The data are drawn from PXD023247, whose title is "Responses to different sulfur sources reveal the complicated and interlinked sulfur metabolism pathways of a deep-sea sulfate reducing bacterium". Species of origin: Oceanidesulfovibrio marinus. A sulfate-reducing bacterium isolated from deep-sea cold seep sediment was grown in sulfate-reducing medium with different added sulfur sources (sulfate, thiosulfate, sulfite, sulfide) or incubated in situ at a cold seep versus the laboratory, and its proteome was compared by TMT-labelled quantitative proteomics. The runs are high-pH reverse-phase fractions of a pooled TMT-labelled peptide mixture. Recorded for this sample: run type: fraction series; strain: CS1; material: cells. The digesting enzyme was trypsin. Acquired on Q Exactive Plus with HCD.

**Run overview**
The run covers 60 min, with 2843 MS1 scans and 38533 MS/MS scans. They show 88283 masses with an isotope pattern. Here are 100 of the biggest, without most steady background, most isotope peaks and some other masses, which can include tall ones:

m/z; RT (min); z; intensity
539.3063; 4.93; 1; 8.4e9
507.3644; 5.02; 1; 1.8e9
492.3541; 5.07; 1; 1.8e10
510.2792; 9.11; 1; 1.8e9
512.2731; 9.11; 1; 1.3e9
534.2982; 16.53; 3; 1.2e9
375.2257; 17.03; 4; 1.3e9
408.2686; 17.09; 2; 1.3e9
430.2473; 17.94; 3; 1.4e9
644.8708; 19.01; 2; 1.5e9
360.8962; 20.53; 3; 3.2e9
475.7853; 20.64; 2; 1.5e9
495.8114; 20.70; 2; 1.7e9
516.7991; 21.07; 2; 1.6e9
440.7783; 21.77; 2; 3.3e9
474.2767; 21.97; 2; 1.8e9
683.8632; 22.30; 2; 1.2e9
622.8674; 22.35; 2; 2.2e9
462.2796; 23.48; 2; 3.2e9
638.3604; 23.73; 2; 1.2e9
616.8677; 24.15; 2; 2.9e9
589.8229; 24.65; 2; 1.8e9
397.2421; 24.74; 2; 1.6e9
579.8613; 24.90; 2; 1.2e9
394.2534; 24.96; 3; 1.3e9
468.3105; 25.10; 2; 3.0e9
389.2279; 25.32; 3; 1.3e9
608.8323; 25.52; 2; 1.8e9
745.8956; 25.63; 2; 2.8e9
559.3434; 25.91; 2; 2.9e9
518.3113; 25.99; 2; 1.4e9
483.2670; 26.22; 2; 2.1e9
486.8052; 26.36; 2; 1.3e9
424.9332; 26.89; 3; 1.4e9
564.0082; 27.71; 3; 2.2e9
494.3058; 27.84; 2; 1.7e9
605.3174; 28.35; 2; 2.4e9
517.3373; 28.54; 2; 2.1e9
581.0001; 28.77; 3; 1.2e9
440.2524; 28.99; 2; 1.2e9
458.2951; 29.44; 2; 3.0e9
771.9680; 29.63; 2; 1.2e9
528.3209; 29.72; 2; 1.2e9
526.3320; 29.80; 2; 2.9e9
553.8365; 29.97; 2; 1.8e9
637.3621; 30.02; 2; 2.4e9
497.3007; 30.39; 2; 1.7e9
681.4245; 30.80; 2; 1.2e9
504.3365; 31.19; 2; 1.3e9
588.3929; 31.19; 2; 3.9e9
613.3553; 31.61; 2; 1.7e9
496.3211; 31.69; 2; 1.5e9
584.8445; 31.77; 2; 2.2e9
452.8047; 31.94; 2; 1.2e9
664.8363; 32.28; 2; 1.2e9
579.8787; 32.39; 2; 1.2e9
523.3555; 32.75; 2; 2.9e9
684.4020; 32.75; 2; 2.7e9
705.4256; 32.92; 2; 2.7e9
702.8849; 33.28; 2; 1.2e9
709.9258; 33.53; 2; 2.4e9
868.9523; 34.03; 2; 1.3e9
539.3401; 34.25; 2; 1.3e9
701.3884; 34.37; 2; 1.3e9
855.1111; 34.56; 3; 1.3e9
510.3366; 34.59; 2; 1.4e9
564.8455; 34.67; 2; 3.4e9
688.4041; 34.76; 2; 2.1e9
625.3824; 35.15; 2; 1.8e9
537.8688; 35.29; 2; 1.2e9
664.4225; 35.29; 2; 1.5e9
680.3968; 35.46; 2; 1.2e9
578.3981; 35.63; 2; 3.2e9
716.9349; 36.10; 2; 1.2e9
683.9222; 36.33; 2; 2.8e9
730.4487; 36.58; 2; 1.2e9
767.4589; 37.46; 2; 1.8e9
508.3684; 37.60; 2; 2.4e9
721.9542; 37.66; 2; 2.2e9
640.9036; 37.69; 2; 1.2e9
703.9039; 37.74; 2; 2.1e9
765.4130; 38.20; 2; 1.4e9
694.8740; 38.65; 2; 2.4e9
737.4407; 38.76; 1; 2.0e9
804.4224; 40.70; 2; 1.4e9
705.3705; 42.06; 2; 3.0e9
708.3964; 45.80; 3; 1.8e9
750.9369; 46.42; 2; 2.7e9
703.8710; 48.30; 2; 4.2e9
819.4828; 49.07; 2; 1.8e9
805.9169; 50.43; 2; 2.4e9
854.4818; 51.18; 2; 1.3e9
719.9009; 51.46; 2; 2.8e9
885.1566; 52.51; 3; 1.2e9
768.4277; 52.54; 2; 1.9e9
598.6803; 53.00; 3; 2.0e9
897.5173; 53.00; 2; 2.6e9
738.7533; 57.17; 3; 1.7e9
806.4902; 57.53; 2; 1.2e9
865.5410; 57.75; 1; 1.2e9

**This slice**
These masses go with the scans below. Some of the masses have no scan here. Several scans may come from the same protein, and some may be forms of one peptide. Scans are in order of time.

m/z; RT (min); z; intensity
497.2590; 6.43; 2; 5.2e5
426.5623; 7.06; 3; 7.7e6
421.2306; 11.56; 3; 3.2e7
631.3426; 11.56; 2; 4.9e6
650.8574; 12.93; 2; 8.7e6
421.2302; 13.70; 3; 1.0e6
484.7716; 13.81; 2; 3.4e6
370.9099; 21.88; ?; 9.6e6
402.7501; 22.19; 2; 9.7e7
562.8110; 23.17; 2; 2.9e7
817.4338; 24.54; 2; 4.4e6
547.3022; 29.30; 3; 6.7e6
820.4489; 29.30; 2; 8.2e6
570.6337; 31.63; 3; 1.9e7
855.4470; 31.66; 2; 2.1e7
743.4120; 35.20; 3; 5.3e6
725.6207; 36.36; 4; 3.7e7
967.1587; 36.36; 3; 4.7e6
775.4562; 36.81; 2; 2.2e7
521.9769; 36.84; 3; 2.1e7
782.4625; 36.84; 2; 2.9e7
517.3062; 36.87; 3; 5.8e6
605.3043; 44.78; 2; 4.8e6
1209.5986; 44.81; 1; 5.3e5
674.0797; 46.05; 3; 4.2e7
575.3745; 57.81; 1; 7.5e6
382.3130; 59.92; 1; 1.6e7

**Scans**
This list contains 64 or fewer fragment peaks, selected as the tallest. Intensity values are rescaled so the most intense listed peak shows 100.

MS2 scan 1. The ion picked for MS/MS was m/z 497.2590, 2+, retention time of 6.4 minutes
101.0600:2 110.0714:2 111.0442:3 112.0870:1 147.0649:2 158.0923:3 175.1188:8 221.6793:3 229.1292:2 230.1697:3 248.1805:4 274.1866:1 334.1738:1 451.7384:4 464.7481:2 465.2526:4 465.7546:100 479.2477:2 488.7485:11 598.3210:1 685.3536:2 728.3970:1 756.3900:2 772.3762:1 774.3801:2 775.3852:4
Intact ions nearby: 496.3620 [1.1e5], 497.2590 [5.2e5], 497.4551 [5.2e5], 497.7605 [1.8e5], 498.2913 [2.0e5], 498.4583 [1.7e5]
Possible identities: unknown

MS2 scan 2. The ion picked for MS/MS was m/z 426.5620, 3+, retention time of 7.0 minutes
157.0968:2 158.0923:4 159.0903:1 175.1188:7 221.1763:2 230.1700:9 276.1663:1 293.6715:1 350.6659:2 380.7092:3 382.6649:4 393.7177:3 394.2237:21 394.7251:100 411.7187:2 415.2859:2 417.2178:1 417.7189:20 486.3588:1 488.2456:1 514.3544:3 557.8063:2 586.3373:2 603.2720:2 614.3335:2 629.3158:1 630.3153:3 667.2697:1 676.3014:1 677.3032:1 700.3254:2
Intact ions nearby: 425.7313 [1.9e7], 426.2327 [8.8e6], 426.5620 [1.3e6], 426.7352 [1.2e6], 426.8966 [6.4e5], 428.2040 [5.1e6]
Possible identities:
1. VGK[TMT6plex]PDM[Oxidation]ETR	leaning, 70%
Fragment annotation: b2 157.0968, y1-NH3 158.0923, y1 175.1188, whole tag 230.1700, y2 276.1663, y6-CH4SO^2 350.6659, y6^2 382.6649, a3 486.3588, y4-CH4SO 488.2456, b3 514.3544, y5-CH4SO 603.2720, y5 667.2697, y6-CH4SO 700.3254

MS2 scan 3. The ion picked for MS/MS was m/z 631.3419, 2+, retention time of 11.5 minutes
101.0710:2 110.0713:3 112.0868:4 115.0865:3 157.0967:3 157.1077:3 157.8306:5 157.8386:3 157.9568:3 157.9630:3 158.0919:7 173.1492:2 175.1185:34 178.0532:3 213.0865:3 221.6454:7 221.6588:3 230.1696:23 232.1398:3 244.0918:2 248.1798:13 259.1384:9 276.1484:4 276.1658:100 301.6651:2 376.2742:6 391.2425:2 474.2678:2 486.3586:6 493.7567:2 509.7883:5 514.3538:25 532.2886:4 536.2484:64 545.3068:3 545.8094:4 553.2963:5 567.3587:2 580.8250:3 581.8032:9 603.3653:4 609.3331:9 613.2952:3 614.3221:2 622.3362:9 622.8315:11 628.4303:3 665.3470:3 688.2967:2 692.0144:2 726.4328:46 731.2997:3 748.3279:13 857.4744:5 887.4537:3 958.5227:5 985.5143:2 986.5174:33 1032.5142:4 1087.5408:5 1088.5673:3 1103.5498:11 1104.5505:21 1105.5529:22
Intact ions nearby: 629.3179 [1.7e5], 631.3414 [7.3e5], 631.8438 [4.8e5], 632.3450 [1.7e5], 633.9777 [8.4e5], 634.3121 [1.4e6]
Possible identities:
1. VGK[TMT6plex]PDMETR	confident, 99%
Fragment annotation: imm R-NH3 112.0868, b2 157.0967, y1-H2O 157.1077, y1-NH3 158.0919, y1 175.1185, int(PD) 213.0865, whole tag 230.1696, y2-NH3 259.1384, y2 276.1658, a3 486.3586, b7^2 493.7567, b3 514.3538, y4 536.2484, y7^2 553.2963, y8^2 581.8032, precursor-H2O^2 622.3362, precursor-NH3^2 622.8315, b5 726.4328, y6-NH3 731.2997, y6 748.3279, b6 857.4744, a7 958.5227, b7 986.5174, y7-NH3 1088.5673

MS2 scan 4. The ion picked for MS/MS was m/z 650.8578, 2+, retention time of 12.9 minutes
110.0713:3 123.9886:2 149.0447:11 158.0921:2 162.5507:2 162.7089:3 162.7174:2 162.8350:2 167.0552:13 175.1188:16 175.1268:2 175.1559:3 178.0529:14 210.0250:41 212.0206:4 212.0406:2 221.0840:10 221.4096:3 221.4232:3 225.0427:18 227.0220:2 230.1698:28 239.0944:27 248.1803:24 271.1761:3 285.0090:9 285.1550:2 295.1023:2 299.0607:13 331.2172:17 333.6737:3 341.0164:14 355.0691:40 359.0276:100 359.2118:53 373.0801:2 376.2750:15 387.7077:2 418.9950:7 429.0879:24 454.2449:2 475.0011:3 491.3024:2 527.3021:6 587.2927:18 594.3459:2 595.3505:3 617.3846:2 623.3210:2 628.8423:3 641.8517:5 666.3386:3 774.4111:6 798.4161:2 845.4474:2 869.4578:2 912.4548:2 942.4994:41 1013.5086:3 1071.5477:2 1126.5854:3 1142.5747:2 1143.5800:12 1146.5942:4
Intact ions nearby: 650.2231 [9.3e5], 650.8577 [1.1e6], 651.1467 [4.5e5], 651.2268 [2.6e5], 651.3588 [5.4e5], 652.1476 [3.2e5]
Possible identities:
1. [TMT6plex]-EPAPSSGGTIR	confident, 99%
Fragment annotation: y1-NH3 158.0921, y1 175.1188, whole tag 230.1698, y2-NH3 271.1761, a1 331.2172, b1 359.2118, y8^2 387.7077, b3 527.3021, precursor-H2O^2 641.8517, y8 774.4111, b6 798.4161, y9 845.4474, b8 912.4548, y10 942.4994, b9 1013.5086, b10 1126.5854

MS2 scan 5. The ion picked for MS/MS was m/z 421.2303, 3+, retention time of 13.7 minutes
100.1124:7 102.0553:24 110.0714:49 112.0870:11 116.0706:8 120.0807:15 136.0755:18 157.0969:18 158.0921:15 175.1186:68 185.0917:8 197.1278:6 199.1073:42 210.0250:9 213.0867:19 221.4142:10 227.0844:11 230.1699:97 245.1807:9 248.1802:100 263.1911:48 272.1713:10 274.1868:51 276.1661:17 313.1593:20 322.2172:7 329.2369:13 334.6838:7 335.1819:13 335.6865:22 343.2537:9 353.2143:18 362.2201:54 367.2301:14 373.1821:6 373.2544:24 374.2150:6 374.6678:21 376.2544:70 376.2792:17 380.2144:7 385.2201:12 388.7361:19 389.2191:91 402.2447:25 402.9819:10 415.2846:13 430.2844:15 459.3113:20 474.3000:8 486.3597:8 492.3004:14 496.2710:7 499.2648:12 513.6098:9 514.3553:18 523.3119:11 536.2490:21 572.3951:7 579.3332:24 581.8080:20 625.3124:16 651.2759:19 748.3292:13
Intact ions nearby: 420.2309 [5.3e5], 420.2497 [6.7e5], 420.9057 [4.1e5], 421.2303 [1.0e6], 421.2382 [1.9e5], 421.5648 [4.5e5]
The same neutral mass as scan 3, in a different charge state, but 2 min later. The peaks in common include scan 3's b2, b3, y1, y2, y4, y6 and y8^2.
Possible identities:
1. VGK[TMT6plex]PDMETR	confident, 99%
Fragment annotation: imm E 102.0553, imm R-NH3 112.0870, b2 157.0969, y1-NH3 158.0921, y1 175.1186, whole tag 230.1699, y2 276.1661, y6^2 374.6678, a3 486.3597, b3 514.3553, y4 536.2490, y8^2 581.8080, y5 651.2759, y6 748.3292

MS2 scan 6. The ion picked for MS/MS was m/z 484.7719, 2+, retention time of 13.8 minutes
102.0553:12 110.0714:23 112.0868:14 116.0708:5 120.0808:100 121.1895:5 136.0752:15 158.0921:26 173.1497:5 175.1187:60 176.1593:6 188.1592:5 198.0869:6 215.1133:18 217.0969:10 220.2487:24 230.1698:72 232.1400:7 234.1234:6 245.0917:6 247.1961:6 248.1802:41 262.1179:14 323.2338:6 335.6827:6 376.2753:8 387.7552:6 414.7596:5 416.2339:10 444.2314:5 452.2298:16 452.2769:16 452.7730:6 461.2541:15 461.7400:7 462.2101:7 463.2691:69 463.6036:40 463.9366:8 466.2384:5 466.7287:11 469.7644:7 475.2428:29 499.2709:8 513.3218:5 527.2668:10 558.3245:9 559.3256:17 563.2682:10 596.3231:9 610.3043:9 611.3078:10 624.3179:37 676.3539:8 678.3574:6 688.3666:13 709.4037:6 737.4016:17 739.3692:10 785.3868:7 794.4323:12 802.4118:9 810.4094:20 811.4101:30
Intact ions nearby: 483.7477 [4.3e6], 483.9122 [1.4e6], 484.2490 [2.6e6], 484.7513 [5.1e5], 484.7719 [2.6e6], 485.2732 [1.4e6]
Possible identities:
1. [TMT6plex]-SGSYLGR	fairly confident, 95%
Fragment annotation: imm R-NH3 112.0868, imm Y 136.0752, y1-NH3 158.0921, y1 175.1187, y2-NH3 215.1133, whole tag 230.1698, y2 232.1400, b3 461.2541, a4 596.3231, b4 624.3179, a5 709.4037, b5 737.4016

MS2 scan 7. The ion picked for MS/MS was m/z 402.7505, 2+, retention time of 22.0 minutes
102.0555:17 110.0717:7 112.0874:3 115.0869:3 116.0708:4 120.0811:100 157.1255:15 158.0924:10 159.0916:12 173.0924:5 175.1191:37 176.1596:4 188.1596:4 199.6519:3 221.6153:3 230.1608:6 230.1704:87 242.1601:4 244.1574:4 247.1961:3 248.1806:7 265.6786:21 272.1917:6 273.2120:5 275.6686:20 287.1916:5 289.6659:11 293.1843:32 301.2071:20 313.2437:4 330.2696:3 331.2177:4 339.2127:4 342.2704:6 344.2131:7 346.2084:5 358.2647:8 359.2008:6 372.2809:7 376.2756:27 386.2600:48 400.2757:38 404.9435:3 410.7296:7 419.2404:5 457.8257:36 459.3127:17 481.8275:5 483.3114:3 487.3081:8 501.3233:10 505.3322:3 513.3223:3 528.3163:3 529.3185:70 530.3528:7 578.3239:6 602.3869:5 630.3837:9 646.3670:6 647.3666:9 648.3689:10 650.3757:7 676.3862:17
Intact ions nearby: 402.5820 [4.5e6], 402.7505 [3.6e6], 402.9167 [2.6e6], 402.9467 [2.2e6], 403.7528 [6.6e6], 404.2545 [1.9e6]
Possible identities: unknown

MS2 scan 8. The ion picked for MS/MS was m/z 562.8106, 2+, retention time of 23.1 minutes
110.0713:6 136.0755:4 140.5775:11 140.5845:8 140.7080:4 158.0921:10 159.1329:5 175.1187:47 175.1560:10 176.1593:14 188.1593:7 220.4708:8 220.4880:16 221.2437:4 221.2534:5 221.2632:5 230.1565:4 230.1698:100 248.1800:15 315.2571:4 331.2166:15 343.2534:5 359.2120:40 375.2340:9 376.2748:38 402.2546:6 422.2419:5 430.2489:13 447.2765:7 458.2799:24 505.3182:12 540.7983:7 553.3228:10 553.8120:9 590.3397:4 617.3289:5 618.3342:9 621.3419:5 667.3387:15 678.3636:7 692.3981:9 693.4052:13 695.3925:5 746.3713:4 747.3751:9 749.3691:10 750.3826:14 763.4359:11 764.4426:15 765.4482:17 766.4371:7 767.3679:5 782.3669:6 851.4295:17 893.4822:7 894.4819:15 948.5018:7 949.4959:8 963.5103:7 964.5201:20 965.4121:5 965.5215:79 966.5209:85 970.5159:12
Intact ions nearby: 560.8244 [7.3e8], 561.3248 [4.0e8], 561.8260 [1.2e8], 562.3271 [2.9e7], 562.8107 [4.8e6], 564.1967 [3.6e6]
Possible identities:
1. [TMT6plex]-IDYETVR	confident, 99%
Fragment annotation: imm Y 136.0755, y1-NH3 158.0921, y1 175.1187, whole tag 230.1698, a1 315.2571, b1 343.2534, y3 375.2340, b2 458.2799, b3 621.3419, y5 667.3387, b4 750.3826, y6 782.3669, b5 851.4295

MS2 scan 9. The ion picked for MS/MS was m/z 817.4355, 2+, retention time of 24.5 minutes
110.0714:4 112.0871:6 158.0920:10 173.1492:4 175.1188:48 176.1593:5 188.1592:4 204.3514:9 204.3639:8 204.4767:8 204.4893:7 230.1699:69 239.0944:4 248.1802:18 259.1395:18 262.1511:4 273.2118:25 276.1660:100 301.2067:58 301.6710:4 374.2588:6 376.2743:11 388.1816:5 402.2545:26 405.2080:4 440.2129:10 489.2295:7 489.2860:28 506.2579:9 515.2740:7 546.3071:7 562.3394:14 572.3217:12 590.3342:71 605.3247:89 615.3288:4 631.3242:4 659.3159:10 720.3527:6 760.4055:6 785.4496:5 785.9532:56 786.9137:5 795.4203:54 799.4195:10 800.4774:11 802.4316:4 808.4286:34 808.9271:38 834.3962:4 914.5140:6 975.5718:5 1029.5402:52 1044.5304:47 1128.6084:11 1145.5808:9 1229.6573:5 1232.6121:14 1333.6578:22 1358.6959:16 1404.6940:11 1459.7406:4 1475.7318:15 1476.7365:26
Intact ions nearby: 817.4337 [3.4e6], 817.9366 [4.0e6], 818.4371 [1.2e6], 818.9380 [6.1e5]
Possible identities:
1. [TMT6plex]-ATSTPLNDVTETR	confident, 99%
Fragment annotation: imm R-NH3 112.0871, y1-NH3 158.0920, y1 175.1188, whole tag 230.1699, y2-NH3 259.1395, a1 273.2118, y2 276.1660, b1 301.2067, a2 374.2588, y3-NH3 388.1816, b2 402.2545, y3 405.2080, int(PLND) 440.2129, y4-NH3 489.2295, b3 489.2860, y4 506.2579, a4 562.3394, b4-H2O 572.3217, b4 590.3342, y5 605.3247, y6 720.3527, b6 800.4774, precursor-H2O^2 808.4286, precursor-NH3^2 808.9271, y7 834.3962, b7 914.5140, b8 1029.5402, y9 1044.5304, b9 1128.6084, y10 1145.5808, b10 1229.6573, y11 1232.6121, y12 1333.6578, b11 1358.6959, b12 1459.7406

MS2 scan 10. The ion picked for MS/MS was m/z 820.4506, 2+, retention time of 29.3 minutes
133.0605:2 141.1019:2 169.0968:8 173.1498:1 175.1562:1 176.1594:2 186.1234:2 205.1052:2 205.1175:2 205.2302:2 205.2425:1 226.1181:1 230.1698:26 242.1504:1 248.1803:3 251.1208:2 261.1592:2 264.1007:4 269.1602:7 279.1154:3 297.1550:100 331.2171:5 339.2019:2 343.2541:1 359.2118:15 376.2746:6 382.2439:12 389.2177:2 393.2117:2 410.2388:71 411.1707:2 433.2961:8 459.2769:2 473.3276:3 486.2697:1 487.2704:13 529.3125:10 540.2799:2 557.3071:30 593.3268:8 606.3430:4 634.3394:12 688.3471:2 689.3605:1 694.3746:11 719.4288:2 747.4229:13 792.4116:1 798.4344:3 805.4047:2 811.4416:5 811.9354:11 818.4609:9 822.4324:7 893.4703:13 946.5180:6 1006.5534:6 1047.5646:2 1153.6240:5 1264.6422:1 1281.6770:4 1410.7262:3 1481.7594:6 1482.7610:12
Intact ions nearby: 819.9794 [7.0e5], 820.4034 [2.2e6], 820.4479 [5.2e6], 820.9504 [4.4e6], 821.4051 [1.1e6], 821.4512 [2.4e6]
Possible identities:
1. [TMT6plex]-EQFLAQTC[Carbamidomethyl]GK[TMT6plex]	confident, 99%
Fragment annotation: whole tag 230.1698, a1 331.2171, b1 359.2118, y1 376.2746, int(QFL) 389.2177, y2 433.2961, a2 459.2769, b2 487.2704, y3 593.3268, a3 606.3430, b3 634.3394, y4 694.3746, a4 719.4288, b4 747.4229, y5-NH3 805.4047, precursor-H2O^2 811.4416, precursor-NH3^2 811.9354, b5 818.4609, y5 822.4324, y6 893.4703, b6 946.5180, y7 1006.5534, b7 1047.5646, y8 1153.6240, y9 1281.6770

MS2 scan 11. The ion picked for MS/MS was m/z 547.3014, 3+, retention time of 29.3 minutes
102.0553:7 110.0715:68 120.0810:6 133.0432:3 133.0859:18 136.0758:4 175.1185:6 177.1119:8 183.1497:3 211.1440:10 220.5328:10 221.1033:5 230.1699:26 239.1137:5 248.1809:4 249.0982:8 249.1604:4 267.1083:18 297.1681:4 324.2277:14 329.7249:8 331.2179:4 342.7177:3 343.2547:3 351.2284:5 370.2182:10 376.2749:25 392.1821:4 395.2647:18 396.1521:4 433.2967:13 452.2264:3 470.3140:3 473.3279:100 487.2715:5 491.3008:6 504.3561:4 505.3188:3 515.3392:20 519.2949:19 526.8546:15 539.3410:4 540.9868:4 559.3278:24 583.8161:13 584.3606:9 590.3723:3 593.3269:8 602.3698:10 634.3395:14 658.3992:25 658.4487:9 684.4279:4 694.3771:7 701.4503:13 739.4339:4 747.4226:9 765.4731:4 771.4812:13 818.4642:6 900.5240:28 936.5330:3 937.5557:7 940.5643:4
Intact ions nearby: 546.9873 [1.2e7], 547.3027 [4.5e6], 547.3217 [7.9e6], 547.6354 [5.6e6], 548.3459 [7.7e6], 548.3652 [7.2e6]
Same neutral mass as scan 10, at another charge and at about the same time. Shared peaks include that scan's b2, b3, b4, b5, y1, y2, y3 and y4.
Possible identities:
1. [TMT6plex]-EQFLAQTC[Carbamidomethyl]GK[TMT6plex]	fairly confident, 90%
Fragment annotation: imm E 102.0553, imm F 120.0810, imm C(cam) 133.0432, whole tag 230.1699, y3^2 297.1681, a1 331.2179, y1 376.2749, y2 433.2967, b2 487.2715, y3 593.3269, b3 634.3395, y4 694.3771, b4 747.4226, b5 818.4642

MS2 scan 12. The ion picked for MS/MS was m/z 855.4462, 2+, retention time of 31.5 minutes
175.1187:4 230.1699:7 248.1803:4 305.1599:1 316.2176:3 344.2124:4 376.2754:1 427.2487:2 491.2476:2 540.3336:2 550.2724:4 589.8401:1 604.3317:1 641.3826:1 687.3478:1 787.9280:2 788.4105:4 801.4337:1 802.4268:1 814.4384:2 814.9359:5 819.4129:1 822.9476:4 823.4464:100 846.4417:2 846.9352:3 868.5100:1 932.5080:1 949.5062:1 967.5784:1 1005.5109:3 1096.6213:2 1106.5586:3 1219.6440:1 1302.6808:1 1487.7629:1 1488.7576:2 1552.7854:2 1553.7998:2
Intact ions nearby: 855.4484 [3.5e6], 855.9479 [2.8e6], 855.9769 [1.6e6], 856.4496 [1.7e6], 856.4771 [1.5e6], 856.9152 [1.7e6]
Possible identities:
1. [TMT6plex]-NM[Oxidation]LTGGIVENNFR	confident, 99%
Fragment annotation: y1 175.1187, whole tag 230.1699, y2-NH3 305.1599, a1 316.2176, b1 344.2124, b2-CH4SO 427.2487, b2 491.2476, b3-CH4SO 540.3336, y4 550.2724, b3 604.3317, b4-CH4SO 641.3826, precursor-CH4SO^2 823.4464, precursor-H2O^2 846.4417, precursor-NH3^2 846.9352, b7-CH4SO 868.5100, b7 932.5080, b8-CH4SO 967.5784, y9 1005.5109, b9-CH4SO 1096.6213, y10 1106.5586, y11 1219.6440, y12-CH4SO 1302.6808

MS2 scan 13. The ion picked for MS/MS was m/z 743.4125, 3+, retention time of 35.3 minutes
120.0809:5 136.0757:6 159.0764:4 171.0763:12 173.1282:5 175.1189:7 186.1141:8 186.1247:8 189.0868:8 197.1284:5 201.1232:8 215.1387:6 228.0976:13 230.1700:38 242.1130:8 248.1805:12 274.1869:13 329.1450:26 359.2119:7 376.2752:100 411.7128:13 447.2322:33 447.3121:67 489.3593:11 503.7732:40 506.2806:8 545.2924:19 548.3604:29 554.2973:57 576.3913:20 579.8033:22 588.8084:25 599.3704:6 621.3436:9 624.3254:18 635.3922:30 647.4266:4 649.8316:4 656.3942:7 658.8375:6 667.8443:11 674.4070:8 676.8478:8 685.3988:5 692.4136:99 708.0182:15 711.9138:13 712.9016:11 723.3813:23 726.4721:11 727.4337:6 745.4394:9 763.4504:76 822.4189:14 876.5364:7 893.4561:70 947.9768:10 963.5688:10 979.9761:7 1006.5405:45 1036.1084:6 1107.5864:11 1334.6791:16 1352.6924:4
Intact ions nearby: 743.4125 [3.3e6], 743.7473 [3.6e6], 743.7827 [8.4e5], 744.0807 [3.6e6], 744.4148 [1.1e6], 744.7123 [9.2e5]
Possible identities:
1. [TMT6plex]-YEVSGGAITSASIAGSTAK[TMT6plex]	confident, 99%
Fragment annotation: imm Y 136.0757, int(SA) 159.0764, int(TS-H2O) 171.0763, int(SI-CO) 173.1282, int(TS) 189.0868, int(IT-H2O) 197.1284, int(SI) 201.1232, int(IT) 215.1387, whole tag 230.1700, y1 376.2752, y2 447.3121, y3 548.3604, b3 621.3436, y4 635.3922, y5-H2O 674.4070, y5 692.4136, y6-H2O 745.4394, y6 763.4504, b6 822.4189, y7 876.5364, b7 893.4561, y8 963.5688, b8 1006.5405, b9 1107.5864, b12-H2O 1334.6791, b12 1352.6924

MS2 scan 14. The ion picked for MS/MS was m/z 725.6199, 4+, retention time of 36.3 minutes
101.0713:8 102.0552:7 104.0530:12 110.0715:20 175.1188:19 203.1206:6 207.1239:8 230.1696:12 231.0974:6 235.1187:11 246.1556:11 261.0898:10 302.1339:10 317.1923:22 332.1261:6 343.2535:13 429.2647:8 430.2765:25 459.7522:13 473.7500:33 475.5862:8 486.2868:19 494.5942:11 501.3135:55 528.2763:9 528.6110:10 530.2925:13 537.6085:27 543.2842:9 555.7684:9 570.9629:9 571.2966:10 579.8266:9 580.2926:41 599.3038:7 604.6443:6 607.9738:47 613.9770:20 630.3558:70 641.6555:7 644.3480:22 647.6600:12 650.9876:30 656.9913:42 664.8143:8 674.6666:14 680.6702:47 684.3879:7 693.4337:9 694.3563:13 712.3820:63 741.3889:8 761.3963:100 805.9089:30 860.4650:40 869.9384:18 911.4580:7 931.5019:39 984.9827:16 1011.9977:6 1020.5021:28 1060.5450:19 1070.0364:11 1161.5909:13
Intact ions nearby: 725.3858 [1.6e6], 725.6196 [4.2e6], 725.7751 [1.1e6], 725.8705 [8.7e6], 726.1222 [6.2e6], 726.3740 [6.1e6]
Possible identities:
1. [TMT6plex]-AQGPEPHLVEHGEQTEAVMEALAAR	confident, 99%
Fragment annotation: imm Q 101.0713, imm E 102.0552, imm M 104.0530, imm H 110.0715, y1 175.1188, int(PH-CO) 207.1239, whole tag 230.1696, int(TE) 231.0974, int(PH) 235.1187, y2 246.1556, int(ME) 261.0898, int(TEA) 302.1339, y3 317.1923, int(MEA) 332.1261, b2 429.2647, y4 430.2765, b7^2 473.7500, b11^3 475.5862, b3 486.2868, b12^3 494.5942, y5 501.3135, b8^2 530.2925, b13^3 537.6085, b9^2 579.8266, b14^3 580.2926, b15^3 613.9770, y6 630.3558, b10^2 644.3480, b16^3 656.9913, b17^3 680.6702, a5 684.3879, b5 712.3820, b12^2 741.3889, y7 761.3963, b13^2 805.9089, y8 860.4650, b14^2 869.9384, b15-H2O^2 911.4580, y9 931.5019, b16^2 984.9827, b17-NH3^2 1011.9977, b17^2 1020.5021, y10 1060.5450, b18^2 1070.0364, y11 1161.5909

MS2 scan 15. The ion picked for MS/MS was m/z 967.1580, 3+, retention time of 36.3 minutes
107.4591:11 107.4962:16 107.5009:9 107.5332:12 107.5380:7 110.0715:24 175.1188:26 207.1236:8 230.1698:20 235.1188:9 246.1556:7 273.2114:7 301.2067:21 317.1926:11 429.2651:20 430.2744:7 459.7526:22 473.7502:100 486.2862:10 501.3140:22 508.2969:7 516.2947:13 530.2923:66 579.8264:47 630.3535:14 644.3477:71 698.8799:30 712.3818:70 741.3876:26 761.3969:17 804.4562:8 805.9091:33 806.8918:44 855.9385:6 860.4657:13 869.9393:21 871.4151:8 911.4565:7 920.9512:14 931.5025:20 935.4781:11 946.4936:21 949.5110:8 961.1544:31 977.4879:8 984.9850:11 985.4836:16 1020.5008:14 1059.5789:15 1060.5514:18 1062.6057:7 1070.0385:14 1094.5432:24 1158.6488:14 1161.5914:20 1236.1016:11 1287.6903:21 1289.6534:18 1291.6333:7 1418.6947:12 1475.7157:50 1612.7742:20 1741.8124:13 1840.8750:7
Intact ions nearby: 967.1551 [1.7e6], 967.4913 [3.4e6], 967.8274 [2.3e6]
The same neutral mass as scan 14, in a different charge state and at about the same time. Shared peaks include scan 14's y4, y5, y6, y7, y8, y9, y10 and y11.
Possible identities:
1. [TMT6plex]-AQGPEPHLVEHGEQTEAVMEALAAR	confident, 99%
Fragment annotation: imm H 110.0715, y1 175.1188, int(PH-CO) 207.1236, whole tag 230.1698, int(PH) 235.1188, y2 246.1556, a1 273.2114, b1 301.2067, y3 317.1926, b2 429.2651, y4 430.2744, b7^2 473.7502, b3 486.2862, y5 501.3140, b8^2 530.2923, b9^2 579.8264, y6 630.3535, b10^2 644.3477, b5 712.3818, b12^2 741.3876, y7 761.3969, b13^2 805.9091, y15^2 806.8918, y8 860.4657, b14^2 869.9393, y16^2 871.4151, b15-H2O^2 911.4565, y17^2 920.9512, y9 931.5025, b7 946.4936, precursor-H2O^3 961.1544, y18^2 977.4879, b16^2 984.9850, b16^2 iso1 985.4836, b17^2 1020.5008, b8 1059.5789, y10 1060.5514, b18^2 1070.0385, y20^2 1094.5432, b9 1158.6488, y11 1161.5914, y23^2 1236.1016, b10 1287.6903, y12 1289.6534, y13 1418.6947, y14 1475.7157, y15 1612.7742, y16 1741.8124, y17 1840.8750

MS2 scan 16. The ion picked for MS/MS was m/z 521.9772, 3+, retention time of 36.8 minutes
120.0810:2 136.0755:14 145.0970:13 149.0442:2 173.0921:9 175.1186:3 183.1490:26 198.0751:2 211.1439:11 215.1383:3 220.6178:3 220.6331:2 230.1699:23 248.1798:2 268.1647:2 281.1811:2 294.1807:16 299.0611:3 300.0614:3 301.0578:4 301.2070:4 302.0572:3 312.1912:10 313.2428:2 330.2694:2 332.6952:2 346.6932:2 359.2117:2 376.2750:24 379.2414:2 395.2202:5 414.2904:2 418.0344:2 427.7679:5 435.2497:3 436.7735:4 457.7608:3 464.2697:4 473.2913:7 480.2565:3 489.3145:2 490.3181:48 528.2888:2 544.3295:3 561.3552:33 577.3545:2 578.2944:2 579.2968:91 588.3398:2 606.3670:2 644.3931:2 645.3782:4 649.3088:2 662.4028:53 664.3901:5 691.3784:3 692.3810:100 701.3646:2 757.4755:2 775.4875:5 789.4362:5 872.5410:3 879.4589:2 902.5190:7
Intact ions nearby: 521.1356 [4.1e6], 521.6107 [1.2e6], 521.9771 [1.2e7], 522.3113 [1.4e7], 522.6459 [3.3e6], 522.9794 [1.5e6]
Possible identities:
1. [TMT6plex]-AYDIPITANK[TMT6plex]	confident, 99%
Fragment annotation: imm Y 136.0755, int(TA-CO) 145.0970, int(TA) 173.0921, int(IP-CO) 183.1490, int(IP) 211.1439, int(IT) 215.1383, whole tag 230.1699, y3^2 281.1811, int(PIT-H2O) 294.1807, b1 301.2070, int(PIT) 312.1912, y1 376.2750, y5-H2O^2 379.2414, y6-H2O^2 427.7679, y6^2 436.7735, b2 464.2697, y2-NH3 473.2913, y2 490.3181, y3-NH3 544.3295, y3 561.3552, b3 579.2968, y4-H2O 644.3931, y4-NH3 645.3782, y4 662.4028, a4 664.3901, b4 692.3810, y5-H2O 757.4755, y5 775.4875, b5 789.4362, y6 872.5410, b6 902.5190

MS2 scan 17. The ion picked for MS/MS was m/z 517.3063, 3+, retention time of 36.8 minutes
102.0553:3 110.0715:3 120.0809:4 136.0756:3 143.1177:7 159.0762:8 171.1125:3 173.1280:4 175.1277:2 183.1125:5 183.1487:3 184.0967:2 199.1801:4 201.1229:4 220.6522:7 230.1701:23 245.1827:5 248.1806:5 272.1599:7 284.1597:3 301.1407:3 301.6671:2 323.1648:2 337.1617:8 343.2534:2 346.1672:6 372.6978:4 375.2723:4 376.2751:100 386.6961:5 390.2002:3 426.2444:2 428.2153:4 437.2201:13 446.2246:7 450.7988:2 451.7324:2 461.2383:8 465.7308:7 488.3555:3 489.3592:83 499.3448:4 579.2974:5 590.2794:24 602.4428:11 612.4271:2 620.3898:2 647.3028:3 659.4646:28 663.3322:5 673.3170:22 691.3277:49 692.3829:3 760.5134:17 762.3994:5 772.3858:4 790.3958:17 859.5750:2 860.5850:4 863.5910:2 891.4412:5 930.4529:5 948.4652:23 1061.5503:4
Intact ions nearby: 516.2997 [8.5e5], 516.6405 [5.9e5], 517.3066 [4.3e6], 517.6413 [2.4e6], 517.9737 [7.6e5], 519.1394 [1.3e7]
Possible identities:
1. [TMT6plex]-C[Carbamidomethyl]AETVTGLIK[TMT6plex]	confident, 99%
Fragment annotation: imm E 102.0553, int(GL-CO) 143.1177, int(TG) 159.0762, int(GL) 171.1125, int(TV-CO) 173.1280, int(TV-H2O) 183.1125, int(TV) 201.1229, whole tag 230.1701, y2^2 245.1827, int(TGL) 272.1599, y1 376.2751, b1 390.2002, b2 461.2383, y2 489.3592, b3 590.2794, y3 602.4428, y4 659.4646, a4 663.3322, b4-H2O 673.3170, b4 691.3277, y5 760.5134, a5 762.3994, b5-H2O 772.3858, b5 790.3958, y6 859.5750, b6 891.4412, b7-H2O 930.4529, b7 948.4652, b8 1061.5503

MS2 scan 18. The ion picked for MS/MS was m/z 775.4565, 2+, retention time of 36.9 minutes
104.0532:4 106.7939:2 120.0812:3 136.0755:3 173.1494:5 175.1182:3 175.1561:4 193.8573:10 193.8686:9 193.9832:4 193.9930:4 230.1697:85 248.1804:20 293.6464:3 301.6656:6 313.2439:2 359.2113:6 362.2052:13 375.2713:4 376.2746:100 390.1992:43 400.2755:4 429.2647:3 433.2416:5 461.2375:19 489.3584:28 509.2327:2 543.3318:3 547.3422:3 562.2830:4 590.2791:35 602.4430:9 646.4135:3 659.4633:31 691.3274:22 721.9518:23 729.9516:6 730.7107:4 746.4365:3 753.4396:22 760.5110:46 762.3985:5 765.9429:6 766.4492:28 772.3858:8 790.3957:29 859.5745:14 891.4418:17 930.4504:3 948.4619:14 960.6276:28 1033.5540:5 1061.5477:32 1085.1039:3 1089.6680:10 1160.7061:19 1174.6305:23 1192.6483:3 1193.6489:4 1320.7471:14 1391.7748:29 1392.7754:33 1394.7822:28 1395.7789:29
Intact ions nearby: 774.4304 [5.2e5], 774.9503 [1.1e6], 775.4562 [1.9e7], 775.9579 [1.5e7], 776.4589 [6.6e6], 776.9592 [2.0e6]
Same neutral mass as scan 17, in a different charge state and at about the same time. Recurring here: scan 17's b7, b8, y1, y2, y3, y4, y5 and y6.
Possible identities:
1. [TMT6plex]-C[Carbamidomethyl]AETVTGLIK[TMT6plex]	confident, 99%
Fragment annotation: whole tag 230.1697, a1 362.2052, y1 376.2746, b1 390.1992, a2 433.2416, b2 461.2375, y2 489.3584, a3 562.2830, b3 590.2791, y3 602.4430, y4 659.4633, b4 691.3274, y5 760.5110, a5 762.3985, precursor-H2O^2 766.4492, b5-H2O 772.3858, b5 790.3957, y6 859.5745, b6 891.4418, b7-H2O 930.4504, b7 948.4619, y7 960.6276, a8 1033.5540, b8 1061.5477, y8 1089.6680, y9 1160.7061, b9 1174.6305

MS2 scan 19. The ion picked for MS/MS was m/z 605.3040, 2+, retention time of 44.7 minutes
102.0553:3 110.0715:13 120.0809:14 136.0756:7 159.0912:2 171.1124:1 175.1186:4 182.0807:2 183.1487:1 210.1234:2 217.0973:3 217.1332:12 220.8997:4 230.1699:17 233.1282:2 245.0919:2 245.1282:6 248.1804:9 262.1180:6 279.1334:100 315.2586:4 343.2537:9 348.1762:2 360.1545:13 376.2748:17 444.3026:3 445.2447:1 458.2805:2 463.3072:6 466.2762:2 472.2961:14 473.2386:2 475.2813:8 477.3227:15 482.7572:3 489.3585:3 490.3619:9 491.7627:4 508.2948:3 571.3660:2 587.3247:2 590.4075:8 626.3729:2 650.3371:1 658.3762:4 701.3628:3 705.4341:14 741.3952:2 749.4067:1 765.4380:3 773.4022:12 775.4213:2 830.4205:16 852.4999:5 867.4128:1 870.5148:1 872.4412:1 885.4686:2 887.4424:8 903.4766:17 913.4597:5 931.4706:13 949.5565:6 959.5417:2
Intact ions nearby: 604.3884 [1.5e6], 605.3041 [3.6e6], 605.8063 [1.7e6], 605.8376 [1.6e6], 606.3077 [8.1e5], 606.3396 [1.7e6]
Possible identities:
1. [TMT6plex]-IEWDGTPY	confident, 99%
Fragment annotation: imm E 102.0553, imm Y 136.0756, imm W 159.0912, y1 182.0807, whole tag 230.1699, y2 279.1334, a1 315.2586, b1 343.2537, a2 444.3026, b2 472.2961, b3 658.3762, b4 773.4022, b5 830.4205, a6 903.4766, b6-H2O 913.4597, b6 931.4706

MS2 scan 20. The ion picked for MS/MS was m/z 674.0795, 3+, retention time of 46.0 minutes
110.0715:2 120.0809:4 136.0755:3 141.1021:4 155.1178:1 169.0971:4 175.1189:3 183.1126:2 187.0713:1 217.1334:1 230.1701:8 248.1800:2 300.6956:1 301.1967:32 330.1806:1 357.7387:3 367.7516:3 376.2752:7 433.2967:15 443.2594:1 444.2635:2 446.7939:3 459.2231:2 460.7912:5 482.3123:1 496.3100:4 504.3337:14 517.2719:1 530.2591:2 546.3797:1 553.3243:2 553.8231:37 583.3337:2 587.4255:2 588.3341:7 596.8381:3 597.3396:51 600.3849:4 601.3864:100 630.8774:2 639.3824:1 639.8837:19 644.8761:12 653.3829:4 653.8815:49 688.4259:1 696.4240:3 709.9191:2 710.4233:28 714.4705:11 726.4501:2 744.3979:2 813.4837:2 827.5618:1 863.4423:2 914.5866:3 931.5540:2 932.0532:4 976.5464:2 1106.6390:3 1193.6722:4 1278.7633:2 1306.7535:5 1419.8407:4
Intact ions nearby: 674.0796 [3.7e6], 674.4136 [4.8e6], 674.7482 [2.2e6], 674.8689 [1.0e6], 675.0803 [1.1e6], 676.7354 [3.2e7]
Possible identities:
1. [TMT6plex]-K[TMT6plex]FWADSIIPAGK[TMT6plex]	confident, 99%
Fragment annotation: imm F 120.0809, int(PA-CO) 141.1021, int(PA) 169.0971, int(AD) 187.0713, whole tag 230.1701, y4^2 301.1967, y5^2 357.7387, b2^2 367.7516, y1 376.2752, y2 433.2967, b3^2 460.7912, b4^2 496.3100, y3 504.3337, b5^2 553.8231, b1 587.4255, b6-H2O^2 588.3341, b6^2 597.3396, y4 601.3864, b7-H2O^2 644.8761, b7^2 653.8815, b8^2 710.4233, y5 714.4705, y6 827.5618, y7 914.5866, b5 1106.6390, b6 1193.6722, a7 1278.7633, b7 1306.7535, b8 1419.8407

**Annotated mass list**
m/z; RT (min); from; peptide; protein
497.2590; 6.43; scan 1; no label; -
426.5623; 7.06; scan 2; VGK[TMT6plex]PDM[Oxidation]ETR (uncertain); efp, if the peptide is right
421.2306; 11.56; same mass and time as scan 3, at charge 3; VGK[TMT6plex]PDMETR; efp
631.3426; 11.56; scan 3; VGK[TMT6plex]PDMETR; efp
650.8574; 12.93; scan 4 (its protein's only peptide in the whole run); [TMT6plex]-EPAPSSGGTIR; Secreted protein (A0A6P1ZHN1) (rests on one peptide)
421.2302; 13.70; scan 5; VGK[TMT6plex]PDMETR; efp
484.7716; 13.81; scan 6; [TMT6plex]-SGSYLGR; efp
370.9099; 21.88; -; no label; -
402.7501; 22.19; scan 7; no label; -
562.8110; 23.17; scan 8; [TMT6plex]-IDYETVR; Flagellar hook-associated protein 2 (A0ABX6NHI2)
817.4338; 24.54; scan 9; [TMT6plex]-ATSTPLNDVTETR; fabF
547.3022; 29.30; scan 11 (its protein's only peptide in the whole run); [TMT6plex]-EQFLAQTC[Carbamidomethyl]GK[TMT6plex]; amrA (rests on one peptide)
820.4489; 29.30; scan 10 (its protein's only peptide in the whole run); [TMT6plex]-EQFLAQTC[Carbamidomethyl]GK[TMT6plex]; amrA (rests on one peptide)
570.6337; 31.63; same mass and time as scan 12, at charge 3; [TMT6plex]-NM[Oxidation]LTGGIVENNFR; efp
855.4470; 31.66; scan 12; [TMT6plex]-NM[Oxidation]LTGGIVENNFR; efp
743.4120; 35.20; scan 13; [TMT6plex]-YEVSGGAITSASIAGSTAK[TMT6plex]; Flagellar hook-associated protein 2 (A0ABX6NHI2)
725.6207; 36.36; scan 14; [TMT6plex]-AQGPEPHLVEHGEQTEAVMEALAAR; HD family phosphohydrolase (A0A6P1ZG91)
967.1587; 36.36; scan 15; [TMT6plex]-AQGPEPHLVEHGEQTEAVMEALAAR; HD family phosphohydrolase (A0A6P1ZG91)
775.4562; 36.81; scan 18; [TMT6plex]-C[Carbamidomethyl]AETVTGLIK[TMT6plex]; HD family phosphohydrolase (A0A6P1ZG91)
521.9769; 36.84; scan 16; [TMT6plex]-AYDIPITANK[TMT6plex]; fabF
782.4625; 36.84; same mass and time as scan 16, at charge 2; [TMT6plex]-AYDIPITANK[TMT6plex]; fabF
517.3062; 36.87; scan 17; [TMT6plex]-C[Carbamidomethyl]AETVTGLIK[TMT6plex]; HD family phosphohydrolase (A0A6P1ZG91)
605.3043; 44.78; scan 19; [TMT6plex]-IEWDGTPY; efp
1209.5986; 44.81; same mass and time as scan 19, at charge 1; [TMT6plex]-IEWDGTPY; efp
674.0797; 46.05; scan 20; [TMT6plex]-K[TMT6plex]FWADSIIPAGK[TMT6plex]; C4-dicarboxylate ABC transporter substrate-binding protein (A0A6P1ZK02)
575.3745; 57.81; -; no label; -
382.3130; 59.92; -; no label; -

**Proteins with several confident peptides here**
- Scans 3, 5, 6, 12 and 19: 4 peptides of Elongation factor P (efp, A0A6P1ZJR4). These scans cover residues 13-20, 43-55, 60-68 and 178-184 of its 188 residues. Scan 2 may belong here too.
- Scans 8 and 13: 2 peptides of Flagellar hook-associated protein 2 (E8L03_09570, A0ABX6NHI2). These scans cover residues 430-448 and 526-532 of its 571 residues.
- Scans 9 and 16: 2 peptides of 3-oxoacyl-[acyl-carrier-protein] synthase 2 (fabF, A0A6P1ZNP1). These scans cover residues 306-318 and 328-337 of its 415 residues.
- Scans 14, 15, 17 and 18: 2 peptides of HD family phosphohydrolase (DQK91_11505, A0A6P1ZG91). These scans cover residues 13-37 and 109-118 of its 184 residues.